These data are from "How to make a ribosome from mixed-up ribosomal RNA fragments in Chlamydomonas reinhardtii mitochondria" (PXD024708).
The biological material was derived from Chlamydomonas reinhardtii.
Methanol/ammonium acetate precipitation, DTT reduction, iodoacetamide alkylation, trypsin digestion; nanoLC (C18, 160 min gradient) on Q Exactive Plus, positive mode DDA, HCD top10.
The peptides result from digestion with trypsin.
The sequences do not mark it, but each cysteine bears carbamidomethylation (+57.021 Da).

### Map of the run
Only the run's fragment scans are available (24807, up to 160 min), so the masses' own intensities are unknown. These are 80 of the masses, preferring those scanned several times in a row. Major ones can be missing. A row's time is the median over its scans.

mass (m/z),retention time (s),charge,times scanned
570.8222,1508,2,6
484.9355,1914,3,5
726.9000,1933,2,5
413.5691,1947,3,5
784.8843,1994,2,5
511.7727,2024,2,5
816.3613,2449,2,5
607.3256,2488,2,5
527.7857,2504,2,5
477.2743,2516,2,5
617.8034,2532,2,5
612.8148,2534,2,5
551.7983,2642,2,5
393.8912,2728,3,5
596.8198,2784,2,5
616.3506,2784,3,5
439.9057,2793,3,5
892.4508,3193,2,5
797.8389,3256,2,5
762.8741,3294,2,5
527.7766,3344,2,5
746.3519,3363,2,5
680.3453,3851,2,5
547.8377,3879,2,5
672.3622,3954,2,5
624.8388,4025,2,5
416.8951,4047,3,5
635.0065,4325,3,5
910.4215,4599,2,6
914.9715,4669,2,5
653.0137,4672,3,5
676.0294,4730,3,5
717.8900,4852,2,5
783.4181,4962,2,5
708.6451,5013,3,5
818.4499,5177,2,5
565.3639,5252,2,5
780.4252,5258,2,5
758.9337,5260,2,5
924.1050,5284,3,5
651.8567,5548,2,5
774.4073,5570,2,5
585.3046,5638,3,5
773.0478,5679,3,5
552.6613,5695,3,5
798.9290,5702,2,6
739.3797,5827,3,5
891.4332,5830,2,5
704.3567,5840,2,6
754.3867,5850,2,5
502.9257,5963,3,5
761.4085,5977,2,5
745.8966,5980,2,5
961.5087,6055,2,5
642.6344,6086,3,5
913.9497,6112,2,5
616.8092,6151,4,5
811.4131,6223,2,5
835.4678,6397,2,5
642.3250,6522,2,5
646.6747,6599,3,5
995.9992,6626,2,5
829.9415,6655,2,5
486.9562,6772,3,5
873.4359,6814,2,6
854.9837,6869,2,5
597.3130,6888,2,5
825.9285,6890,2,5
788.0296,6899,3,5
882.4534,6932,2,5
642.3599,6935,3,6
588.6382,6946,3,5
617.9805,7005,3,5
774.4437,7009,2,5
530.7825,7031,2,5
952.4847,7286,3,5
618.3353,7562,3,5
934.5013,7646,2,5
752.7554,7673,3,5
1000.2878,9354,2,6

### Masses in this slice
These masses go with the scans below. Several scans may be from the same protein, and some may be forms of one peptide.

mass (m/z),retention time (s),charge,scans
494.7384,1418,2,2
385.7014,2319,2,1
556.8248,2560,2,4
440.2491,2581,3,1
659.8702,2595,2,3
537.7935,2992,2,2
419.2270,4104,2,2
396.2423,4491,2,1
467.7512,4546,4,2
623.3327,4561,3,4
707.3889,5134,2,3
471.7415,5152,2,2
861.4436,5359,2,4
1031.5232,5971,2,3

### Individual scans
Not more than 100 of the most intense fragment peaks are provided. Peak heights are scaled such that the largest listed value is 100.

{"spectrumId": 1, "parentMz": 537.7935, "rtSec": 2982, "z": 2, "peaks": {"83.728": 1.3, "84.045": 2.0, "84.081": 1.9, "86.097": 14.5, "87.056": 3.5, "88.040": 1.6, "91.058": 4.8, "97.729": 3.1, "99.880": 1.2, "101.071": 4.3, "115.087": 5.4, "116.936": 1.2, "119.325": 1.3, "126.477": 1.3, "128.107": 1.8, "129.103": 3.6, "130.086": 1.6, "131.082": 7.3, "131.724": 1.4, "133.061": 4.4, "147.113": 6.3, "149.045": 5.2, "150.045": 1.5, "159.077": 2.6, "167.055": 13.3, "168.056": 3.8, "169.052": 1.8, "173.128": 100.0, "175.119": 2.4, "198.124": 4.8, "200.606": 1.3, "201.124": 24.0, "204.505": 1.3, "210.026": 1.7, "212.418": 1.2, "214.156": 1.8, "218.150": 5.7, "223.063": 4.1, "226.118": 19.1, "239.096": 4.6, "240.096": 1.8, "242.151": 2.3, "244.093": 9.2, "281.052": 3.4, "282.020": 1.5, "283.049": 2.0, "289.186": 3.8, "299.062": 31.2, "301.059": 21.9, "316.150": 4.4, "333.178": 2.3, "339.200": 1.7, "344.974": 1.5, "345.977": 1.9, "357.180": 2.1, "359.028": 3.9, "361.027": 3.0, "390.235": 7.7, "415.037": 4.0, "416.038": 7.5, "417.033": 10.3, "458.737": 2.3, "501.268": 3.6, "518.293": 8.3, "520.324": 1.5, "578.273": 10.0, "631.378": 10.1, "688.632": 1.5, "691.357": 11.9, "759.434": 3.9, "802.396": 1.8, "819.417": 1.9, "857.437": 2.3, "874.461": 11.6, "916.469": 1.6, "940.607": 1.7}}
Top hit: SLDQIQTAAK
Confidence: 0.99
Protein: Uncharacterized protein (CHLRE_12g530934v5, A8IVZ1)
Explained peaks: {"147.113": "y1 +K", "218.150": "y2 +A", "289.186": "y3 +A", "390.235": "y4 +T", "518.293": "y5 +Q", "631.378": "y6 +I", "759.434": "y7 +Q", "874.461": "y8 +D", "201.124": "b2 +SL", "316.150": "b3 +D", "857.437": "b8", "129.103": "y1-H2O", "130.086": "y1-NH3", "501.268": "y5-NH3", "173.128": "a2", "214.156": "QI-CO internal", "242.151": "QI internal", "244.093": "DQ internal", "357.180": "LDQ internal", "84.045": "Imm-Q-NH3", "84.081": "Imm-K-NH3", "86.097": "Imm-L/I", "88.040": "Imm-D", "101.071": "Imm-Q"}

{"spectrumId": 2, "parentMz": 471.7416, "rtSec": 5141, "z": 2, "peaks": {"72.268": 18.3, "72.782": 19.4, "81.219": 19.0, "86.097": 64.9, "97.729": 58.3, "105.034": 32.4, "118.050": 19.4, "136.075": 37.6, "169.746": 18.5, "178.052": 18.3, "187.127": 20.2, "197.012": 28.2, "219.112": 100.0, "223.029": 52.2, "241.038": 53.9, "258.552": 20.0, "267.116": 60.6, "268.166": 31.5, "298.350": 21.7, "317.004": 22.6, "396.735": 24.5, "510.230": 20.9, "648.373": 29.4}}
Top hit: no confident match

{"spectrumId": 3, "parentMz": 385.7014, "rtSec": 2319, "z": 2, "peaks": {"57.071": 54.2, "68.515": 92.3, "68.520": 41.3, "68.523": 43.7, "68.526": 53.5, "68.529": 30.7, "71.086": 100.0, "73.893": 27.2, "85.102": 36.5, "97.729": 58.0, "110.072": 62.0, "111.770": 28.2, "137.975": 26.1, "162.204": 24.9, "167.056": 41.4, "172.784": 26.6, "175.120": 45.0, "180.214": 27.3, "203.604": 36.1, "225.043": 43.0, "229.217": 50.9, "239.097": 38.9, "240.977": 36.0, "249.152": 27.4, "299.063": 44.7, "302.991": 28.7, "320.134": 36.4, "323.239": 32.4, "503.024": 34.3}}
Top hit: unidentified

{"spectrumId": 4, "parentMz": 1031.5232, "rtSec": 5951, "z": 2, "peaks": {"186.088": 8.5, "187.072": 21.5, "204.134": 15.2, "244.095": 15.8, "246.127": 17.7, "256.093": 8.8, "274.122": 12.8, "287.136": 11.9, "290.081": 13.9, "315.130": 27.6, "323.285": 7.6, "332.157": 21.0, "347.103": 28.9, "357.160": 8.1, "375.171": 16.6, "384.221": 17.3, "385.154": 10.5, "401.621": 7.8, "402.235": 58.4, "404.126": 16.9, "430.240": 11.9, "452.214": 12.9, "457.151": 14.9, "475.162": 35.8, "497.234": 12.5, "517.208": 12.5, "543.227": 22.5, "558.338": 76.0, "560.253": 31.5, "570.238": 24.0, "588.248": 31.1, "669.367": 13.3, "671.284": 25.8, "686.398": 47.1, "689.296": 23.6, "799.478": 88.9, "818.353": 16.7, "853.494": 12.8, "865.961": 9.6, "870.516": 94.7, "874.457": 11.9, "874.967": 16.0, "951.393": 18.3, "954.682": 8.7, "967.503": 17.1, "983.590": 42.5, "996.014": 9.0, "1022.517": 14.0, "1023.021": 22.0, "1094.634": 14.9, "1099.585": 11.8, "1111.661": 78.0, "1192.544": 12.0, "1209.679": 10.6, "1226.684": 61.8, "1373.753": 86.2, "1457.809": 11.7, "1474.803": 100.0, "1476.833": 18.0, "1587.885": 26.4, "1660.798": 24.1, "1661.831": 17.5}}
Top hit: AGGECLTFDQLALQRPTGK
Confidence: 0.99
Protein: Large ribosomal subunit protein uL15/eL18 domain-containing protein (CHLRE_12g512600v5, A8IKZ2)
Explained peaks: {"204.134": "y2 +GK", "402.235": "y4 +PT", "558.338": "y5 +R", "686.398": "y6 +Q", "799.478": "y7 +L", "870.516": "y8 +A", "983.590": "y9 +L", "1111.661": "y10 +Q", "1226.684": "y11 +D", "1373.753": "y12 +F", "1474.803": "y13 +T", "1587.885": "y14 +L", "874.457": "y15++ +C", "967.503": "y17++ +GE", "996.014": "y18++ +G", "186.088": "b3 +AGG", "315.130": "b4 +E", "475.162": "b5 +C", "588.248": "b6 +L", "689.296": "b7 +T", "951.393": "b9 +FD", "1192.544": "b11 +QL", "1660.798": "b15", "384.221": "y4-H2O", "669.367": "y6-NH3", "853.494": "y8-NH3", "1094.634": "y10-NH3", "1209.679": "y11-NH3", "865.961": "y15-NH3++", "457.151": "b5-H2O", "570.238": "b6-H2O", "671.284": "b7-H2O", "818.353": "b8-H2O", "287.136": "a4", "560.253": "a6", "1022.517": "prec-H2O++", "1023.021": "prec-NH3++", "187.072": "GE internal", "244.095": "DQ internal", "246.127": "CL-CO internal", "274.122": "CL internal", "290.081": "EC internal", "347.103": "GEC internal", "357.160": "CLT-H2O internal", "375.171": "CLT internal", "404.126": "GGEC internal", "874.967": "y15++ iso1"}

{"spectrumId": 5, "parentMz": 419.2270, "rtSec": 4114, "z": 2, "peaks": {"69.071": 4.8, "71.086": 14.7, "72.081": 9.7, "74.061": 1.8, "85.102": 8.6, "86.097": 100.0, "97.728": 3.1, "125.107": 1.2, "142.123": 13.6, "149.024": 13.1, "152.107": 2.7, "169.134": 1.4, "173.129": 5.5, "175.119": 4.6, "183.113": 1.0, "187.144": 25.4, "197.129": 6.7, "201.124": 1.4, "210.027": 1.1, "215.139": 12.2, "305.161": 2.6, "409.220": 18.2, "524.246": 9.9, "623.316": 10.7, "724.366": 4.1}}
Top hit: ITVDSFR
Confidence: 0.98
Protein: Large ribosomal subunit protein bL34m (CHLRE_14g608970v5, A0A2K3CX36)
Explained peaks: {"175.119": "y1 +R", "409.220": "y3 +SF", "524.246": "y4 +D", "623.316": "y5 +V", "724.366": "y6 +T", "215.139": "b2 +IT", "305.161": "y2-NH3", "197.129": "b2-H2O", "187.144": "a2", "173.129": "TV-CO internal", "183.113": "TV-H2O internal", "201.124": "TV internal", "72.081": "Imm-V", "74.061": "Imm-T", "86.097": "Imm-L/I"}

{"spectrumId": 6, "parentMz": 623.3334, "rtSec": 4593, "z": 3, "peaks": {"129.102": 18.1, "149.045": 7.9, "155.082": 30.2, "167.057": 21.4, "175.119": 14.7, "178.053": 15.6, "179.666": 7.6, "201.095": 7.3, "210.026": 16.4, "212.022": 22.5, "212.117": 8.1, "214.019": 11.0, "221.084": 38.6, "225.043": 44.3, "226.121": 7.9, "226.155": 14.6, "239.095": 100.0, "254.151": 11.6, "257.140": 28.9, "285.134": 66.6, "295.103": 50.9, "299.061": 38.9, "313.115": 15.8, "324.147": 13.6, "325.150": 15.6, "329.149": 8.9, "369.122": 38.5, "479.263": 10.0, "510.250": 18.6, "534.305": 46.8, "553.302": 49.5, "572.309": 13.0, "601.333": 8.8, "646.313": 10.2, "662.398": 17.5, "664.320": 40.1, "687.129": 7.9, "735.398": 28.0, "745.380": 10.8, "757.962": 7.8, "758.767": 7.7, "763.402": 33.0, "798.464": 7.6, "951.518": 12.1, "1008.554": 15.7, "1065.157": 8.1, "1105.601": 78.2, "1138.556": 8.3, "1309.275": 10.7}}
Top hit: HFGPAPGVPGSTTKPYVR
Confidence: 0.99
Protein: Large ribosomal subunit protein uL15/eL18 domain-containing protein (CHLRE_12g512600v5, A8IKZ2)
Explained peaks: {"175.119": "y1 +R", "534.305": "y4 +PYV", "662.398": "y5 +K", "951.518": "y8 +STT", "1008.554": "y9 +G", "1105.601": "y10 +P", "553.302": "y10++", "285.134": "b2 +HF", "510.250": "b5 +GPA", "664.320": "b7 +PG", "763.402": "b8 +V", "324.147": "b3-H2O", "646.313": "b7-H2O", "745.380": "b8-H2O", "257.140": "a2", "735.398": "a8", "155.082": "GP internal", "226.121": "GPA internal", "226.155": "KP internal", "254.151": "PGV internal"}

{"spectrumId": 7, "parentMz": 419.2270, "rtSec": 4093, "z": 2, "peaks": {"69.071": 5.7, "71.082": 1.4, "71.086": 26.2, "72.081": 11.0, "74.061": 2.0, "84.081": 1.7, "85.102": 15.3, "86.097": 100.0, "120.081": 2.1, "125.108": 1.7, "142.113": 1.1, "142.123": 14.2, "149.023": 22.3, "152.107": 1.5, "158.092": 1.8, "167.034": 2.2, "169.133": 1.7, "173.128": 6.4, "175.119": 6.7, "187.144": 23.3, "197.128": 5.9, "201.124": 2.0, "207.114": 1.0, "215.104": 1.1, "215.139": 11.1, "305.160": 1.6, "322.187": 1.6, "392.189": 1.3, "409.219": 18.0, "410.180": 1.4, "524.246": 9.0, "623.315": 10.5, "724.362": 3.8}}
Same precursor as scan 5 and at about the same time. Shared peaks include that scan's b2, y1, y3, y4, y5 and y6.
Top hit: ITVDSFR
Confidence: 0.99
Protein: Large ribosomal subunit protein bL34m (CHLRE_14g608970v5, A0A2K3CX36)
Explained peaks: {"175.119": "y1 +R", "322.187": "y2 +F", "409.219": "y3 +S", "524.246": "y4 +D", "623.315": "y5 +V", "724.362": "y6 +T", "215.139": "b2 +IT", "158.092": "y1-NH3", "305.160": "y2-NH3", "392.189": "y3-NH3", "197.128": "b2-H2O", "187.144": "a2", "173.128": "TV-CO internal", "201.124": "TV internal", "215.104": "VD internal", "72.081": "Imm-V", "74.061": "Imm-T", "86.097": "Imm-L/I", "120.081": "Imm-F"}

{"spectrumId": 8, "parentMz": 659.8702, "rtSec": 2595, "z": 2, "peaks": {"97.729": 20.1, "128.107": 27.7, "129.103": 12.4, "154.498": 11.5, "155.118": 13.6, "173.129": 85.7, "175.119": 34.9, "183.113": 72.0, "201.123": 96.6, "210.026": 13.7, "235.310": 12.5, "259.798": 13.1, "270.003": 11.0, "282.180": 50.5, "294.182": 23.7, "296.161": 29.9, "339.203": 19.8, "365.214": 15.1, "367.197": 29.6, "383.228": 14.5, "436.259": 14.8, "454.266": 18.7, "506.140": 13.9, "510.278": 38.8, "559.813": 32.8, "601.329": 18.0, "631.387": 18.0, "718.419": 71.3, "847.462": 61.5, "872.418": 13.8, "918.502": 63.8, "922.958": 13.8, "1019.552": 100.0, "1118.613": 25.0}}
Top hit: VTVTAESQLSKR
Confidence: 0.99
Protein: Large ribosomal subunit protein eL22 (CHLRE_07g357850v5, A8JI94)
Explained peaks: {"175.119": "y1 +R", "631.387": "y5", "718.419": "y6 +S", "847.462": "y7 +E", "918.502": "y8 +A", "1019.552": "y9 +T", "510.278": "y9++", "1118.613": "y10 +V", "559.813": "y10++", "201.123": "b2 +VT", "183.113": "b2-H2O", "282.180": "b3-H2O", "383.228": "b4-H2O", "454.266": "b5-H2O", "173.129": "a2"}

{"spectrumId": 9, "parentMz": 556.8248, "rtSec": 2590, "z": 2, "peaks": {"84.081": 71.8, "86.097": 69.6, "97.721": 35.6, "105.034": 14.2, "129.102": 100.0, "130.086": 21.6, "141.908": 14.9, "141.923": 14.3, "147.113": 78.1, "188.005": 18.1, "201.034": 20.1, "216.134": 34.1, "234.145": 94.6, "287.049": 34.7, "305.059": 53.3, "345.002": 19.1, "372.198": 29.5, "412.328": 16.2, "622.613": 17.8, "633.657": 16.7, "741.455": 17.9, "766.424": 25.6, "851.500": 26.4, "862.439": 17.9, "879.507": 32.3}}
Top hit: TNRPPLSLSK
Confidence: 0.90
Protein: Large ribosomal subunit protein uL15/eL18 domain-containing protein (CHLRE_12g512600v5, A8IKZ2)
Explained peaks: {"147.113": "y1 +K", "234.145": "y2 +S", "741.455": "y7", "372.198": "b3 +TNR", "766.424": "b7", "879.507": "b8 +L", "129.102": "y1-H2O", "130.086": "y1-NH3", "216.134": "y2-H2O", "84.081": "Imm-K-NH3", "86.097": "Imm-L/I"}

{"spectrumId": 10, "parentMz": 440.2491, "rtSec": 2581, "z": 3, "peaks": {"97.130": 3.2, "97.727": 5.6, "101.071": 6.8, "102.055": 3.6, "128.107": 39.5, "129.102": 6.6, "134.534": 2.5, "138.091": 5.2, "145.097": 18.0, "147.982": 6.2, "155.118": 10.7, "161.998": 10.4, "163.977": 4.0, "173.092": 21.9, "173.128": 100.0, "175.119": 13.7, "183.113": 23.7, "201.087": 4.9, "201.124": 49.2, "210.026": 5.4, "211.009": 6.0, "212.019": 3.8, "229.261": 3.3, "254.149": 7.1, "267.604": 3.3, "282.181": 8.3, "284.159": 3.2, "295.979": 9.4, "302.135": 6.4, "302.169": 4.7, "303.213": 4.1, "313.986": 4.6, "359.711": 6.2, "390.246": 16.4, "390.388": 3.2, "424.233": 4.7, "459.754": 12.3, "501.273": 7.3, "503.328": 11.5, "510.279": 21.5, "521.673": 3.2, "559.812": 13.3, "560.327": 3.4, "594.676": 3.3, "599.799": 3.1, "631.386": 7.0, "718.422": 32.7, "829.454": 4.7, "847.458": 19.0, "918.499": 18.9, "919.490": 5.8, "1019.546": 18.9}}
The same neutral mass as scan 8, at another charge and at about the same time. Recurring here: scan 8's y1, y5, y6, y7, y8, y9, y9++ and y10++.
Top hit: VTVTAESQLSKR
Confidence: 0.99
Protein: Large ribosomal subunit protein eL22 (CHLRE_07g357850v5, A8JI94)
Explained peaks: {"175.119": "y1 +R", "303.213": "y2 +K", "390.246": "y3 +S", "503.328": "y4 +L", "631.386": "y5 +Q", "718.422": "y6 +S", "359.711": "y6++", "847.458": "y7 +E", "424.233": "y7++", "918.499": "y8 +A", "459.754": "y8++", "1019.546": "y9 +T", "510.279": "y9++", "559.812": "y10++ +V", "201.124": "b2 +VT", "829.454": "y7-H2O", "501.273": "y9-H2O++", "183.113": "b2-H2O", "282.181": "b3-H2O", "173.128": "a2", "145.097": "TA-CO internal", "173.092": "TA internal", "201.087": "AE internal", "284.159": "TVT-H2O internal", "302.135": "TAE internal", "302.169": "TVT internal", "101.071": "Imm-Q", "102.055": "Imm-E"}

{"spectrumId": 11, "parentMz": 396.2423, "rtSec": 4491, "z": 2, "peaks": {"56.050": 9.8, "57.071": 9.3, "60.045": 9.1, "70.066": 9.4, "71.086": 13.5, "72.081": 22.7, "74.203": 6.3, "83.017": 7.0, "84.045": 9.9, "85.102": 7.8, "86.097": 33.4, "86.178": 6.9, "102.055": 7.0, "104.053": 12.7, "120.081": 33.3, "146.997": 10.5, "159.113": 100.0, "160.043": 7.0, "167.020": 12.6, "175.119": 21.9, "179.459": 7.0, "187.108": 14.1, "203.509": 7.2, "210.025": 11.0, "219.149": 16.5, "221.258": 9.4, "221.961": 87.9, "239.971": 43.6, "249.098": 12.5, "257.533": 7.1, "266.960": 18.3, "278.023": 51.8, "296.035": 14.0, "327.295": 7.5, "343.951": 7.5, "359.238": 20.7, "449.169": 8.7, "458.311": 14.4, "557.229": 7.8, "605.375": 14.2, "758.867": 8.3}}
Top hit: SVFVALR
Confidence: 0.90
Protein: Uncharacterized protein (CHLRE_02g079800v5, A0A2K3E0I6)
Explained peaks: {"175.119": "y1 +R", "359.238": "y3 +AL", "458.311": "y4 +V", "605.375": "y5 +F", "187.108": "b2 +SV", "60.045": "a1", "159.113": "a2", "72.081": "Imm-V", "86.097": "Imm-L/I", "120.081": "Imm-F"}

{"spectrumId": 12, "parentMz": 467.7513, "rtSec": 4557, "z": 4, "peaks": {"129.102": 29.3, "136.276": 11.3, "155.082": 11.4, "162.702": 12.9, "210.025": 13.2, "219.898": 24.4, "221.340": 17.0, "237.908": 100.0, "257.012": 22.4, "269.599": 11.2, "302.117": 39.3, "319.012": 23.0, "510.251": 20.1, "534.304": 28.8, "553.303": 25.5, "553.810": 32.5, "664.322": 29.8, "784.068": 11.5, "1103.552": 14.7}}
Same neutral mass as scan 6, in a different charge state. Recurring here: that scan's b5, b7, y4 and y10++.
Top hit: HFGPAPGVPGSTTKPYVR
Confidence: 0.60
Protein: Large ribosomal subunit protein uL15/eL18 domain-containing protein (CHLRE_12g512600v5, A8IKZ2), if the peptide is right
Explained peaks: {"534.304": "y4", "553.303": "y10++", "510.251": "b5", "664.322": "b7 +PG"}

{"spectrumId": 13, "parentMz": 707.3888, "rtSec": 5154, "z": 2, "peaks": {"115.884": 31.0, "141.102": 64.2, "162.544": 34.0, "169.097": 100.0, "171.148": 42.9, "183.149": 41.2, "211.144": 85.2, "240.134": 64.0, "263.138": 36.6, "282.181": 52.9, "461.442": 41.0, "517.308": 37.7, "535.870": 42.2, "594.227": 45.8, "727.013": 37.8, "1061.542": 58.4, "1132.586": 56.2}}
Top hit: LPAASDTQLASAIR
Confidence: 0.90
Protein: Uncharacterized protein (CHLRE_12g530934v5, A8IVZ1)
Explained peaks: {"517.308": "y5", "1061.542": "y10", "1132.586": "y11 +A", "211.144": "b2 +LP", "282.181": "b3 +A", "183.149": "a2", "240.134": "PAA internal"}

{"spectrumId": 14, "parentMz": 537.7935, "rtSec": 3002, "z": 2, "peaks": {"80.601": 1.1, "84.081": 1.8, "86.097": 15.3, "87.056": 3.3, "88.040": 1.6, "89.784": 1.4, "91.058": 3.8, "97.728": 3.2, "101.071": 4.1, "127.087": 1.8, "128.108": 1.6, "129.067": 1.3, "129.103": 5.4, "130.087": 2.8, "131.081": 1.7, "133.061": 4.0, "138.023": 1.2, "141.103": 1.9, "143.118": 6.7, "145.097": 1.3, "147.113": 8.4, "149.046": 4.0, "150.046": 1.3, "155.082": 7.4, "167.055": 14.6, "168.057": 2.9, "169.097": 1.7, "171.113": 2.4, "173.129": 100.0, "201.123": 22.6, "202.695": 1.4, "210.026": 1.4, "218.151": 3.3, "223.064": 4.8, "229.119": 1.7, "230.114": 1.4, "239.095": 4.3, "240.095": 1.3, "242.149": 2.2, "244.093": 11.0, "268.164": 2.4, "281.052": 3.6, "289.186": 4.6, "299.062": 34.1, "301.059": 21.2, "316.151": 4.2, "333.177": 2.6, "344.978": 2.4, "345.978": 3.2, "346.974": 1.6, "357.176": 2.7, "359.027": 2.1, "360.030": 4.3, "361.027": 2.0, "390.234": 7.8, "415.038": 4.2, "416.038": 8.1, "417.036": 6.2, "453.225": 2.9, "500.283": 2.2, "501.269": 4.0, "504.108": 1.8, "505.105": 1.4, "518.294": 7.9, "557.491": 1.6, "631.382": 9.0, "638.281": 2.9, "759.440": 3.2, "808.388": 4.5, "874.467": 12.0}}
The same precursor as scan 1 and at about the same time. The peaks in common include scan 1's y1, y2, y3, y4, y5, y6, y7 and y8.
Top hit: SLDQIQTAAK
Confidence: 0.99
Protein: Uncharacterized protein (CHLRE_12g530934v5, A8IVZ1)
Explained peaks: {"147.113": "y1 +K", "218.151": "y2 +A", "289.186": "y3 +A", "390.234": "y4 +T", "518.294": "y5 +Q", "631.382": "y6 +I", "759.440": "y7 +Q", "874.467": "y8 +D", "201.123": "b2 +SL", "316.151": "b3 +D", "129.103": "y1-H2O", "130.087": "y1-NH3", "500.283": "y5-H2O", "501.269": "y5-NH3", "173.129": "a2", "229.119": "LD internal", "230.114": "QT internal", "242.149": "QI internal", "244.093": "DQ internal", "357.176": "LDQ internal", "84.081": "Imm-K-NH3", "86.097": "Imm-L/I", "88.040": "Imm-D", "101.071": "Imm-Q"}

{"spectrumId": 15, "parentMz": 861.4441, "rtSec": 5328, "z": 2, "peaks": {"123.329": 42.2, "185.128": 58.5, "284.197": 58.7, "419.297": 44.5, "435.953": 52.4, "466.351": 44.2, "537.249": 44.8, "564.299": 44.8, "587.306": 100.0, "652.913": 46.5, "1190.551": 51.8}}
Top hit: ALVFTIDCSKPVEDK
Confidence: 0.90
Protein: Large ribosomal subunit protein eL22 (CHLRE_07g357850v5, A8JI94)
Explained peaks: {"587.306": "y5", "1190.551": "y10", "185.128": "b2 +AL", "284.197": "b3 +V"}

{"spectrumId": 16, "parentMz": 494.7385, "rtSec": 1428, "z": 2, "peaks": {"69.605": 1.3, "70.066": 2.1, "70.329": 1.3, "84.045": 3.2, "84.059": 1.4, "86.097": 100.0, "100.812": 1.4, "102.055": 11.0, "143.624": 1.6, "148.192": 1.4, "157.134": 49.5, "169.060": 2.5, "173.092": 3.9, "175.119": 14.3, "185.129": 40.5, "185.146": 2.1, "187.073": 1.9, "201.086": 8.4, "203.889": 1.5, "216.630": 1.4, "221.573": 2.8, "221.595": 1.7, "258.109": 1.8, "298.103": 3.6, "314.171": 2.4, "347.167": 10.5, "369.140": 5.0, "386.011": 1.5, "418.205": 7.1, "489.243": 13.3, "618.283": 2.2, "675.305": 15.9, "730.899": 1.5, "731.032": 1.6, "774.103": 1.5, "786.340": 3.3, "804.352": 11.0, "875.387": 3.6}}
Top hit: LAEGEAAGDR
Confidence: 0.99
Protein: Uncharacterized protein (CHLRE_12g530934v5, A8IVZ1)
Explained peaks: {"175.119": "y1 +R", "347.167": "y3 +GD", "418.205": "y4 +A", "489.243": "y5 +A", "618.283": "y6 +E", "675.305": "y7 +G", "804.352": "y8 +E", "875.387": "y9 +A", "185.129": "b2 +LA", "314.171": "b3 +E", "786.340": "y8-H2O", "157.134": "a2", "169.060": "EG-H2O internal", "173.092": "AE-CO internal", "187.073": "EG internal", "201.086": "AE internal", "258.109": "AEG internal", "84.045": "Imm-E-H2O", "86.097": "Imm-L/I", "102.055": "Imm-E"}

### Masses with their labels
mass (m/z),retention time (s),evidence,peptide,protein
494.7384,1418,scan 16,LAEGEAAGDR,Uncharacterized protein (A8IVZ1)
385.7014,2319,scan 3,not assigned,-
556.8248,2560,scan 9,TNRPPLSLSK,Large ribosomal subunit protein uL15/eL18 domain-containing protein (A8IKZ2)
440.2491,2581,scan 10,VTVTAESQLSKR,Large ribosomal subunit protein eL22 (A8JI94)
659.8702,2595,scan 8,VTVTAESQLSKR,Large ribosomal subunit protein eL22 (A8JI94)
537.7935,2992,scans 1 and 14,SLDQIQTAAK,Uncharacterized protein (A8IVZ1)
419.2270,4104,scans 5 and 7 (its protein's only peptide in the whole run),ITVDSFR,Large ribosomal subunit protein bL34m (A0A2K3CX36) (rests on one peptide)
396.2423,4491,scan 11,SVFVALR,Uncharacterized protein (A0A2K3E0I6)
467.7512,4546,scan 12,HFGPAPGVPGSTTKPYVR (uncertain),"Large ribosomal subunit protein uL15/eL18 domain-containing protein (A8IKZ2), if the peptide is right"
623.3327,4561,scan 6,HFGPAPGVPGSTTKPYVR,Large ribosomal subunit protein uL15/eL18 domain-containing protein (A8IKZ2)
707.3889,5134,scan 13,LPAASDTQLASAIR,Uncharacterized protein (A8IVZ1)
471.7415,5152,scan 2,not assigned,-
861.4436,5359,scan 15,ALVFTIDCSKPVEDK,Large ribosomal subunit protein eL22 (A8JI94)
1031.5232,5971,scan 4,AGGECLTFDQLALQRPTGK,Large ribosomal subunit protein uL15/eL18 domain-containing protein (A8IKZ2)

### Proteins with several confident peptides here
- Scans 1, 13, 14 and 16: 3 peptides of Uncharacterized protein (CHLRE_12g530934v5, A8IVZ1). These scans cover residues 27-50 and 58-67 of its 77 residues.
- Scans 4, 6 and 9: 3 peptides of Large ribosomal subunit protein uL15/eL18 domain-containing protein (CHLRE_12g512600v5, A8IKZ2). These scans cover residues 57-66, 115-133 and 150-167 of its 187 residues. Scan 12 may belong here too.
- Scans 8, 10 and 15: 2 peptides of Large ribosomal subunit protein eL22 (CHLRE_07g357850v5, A8JI94). These scans cover residues 18-32 and 69-80 of its 127 residues.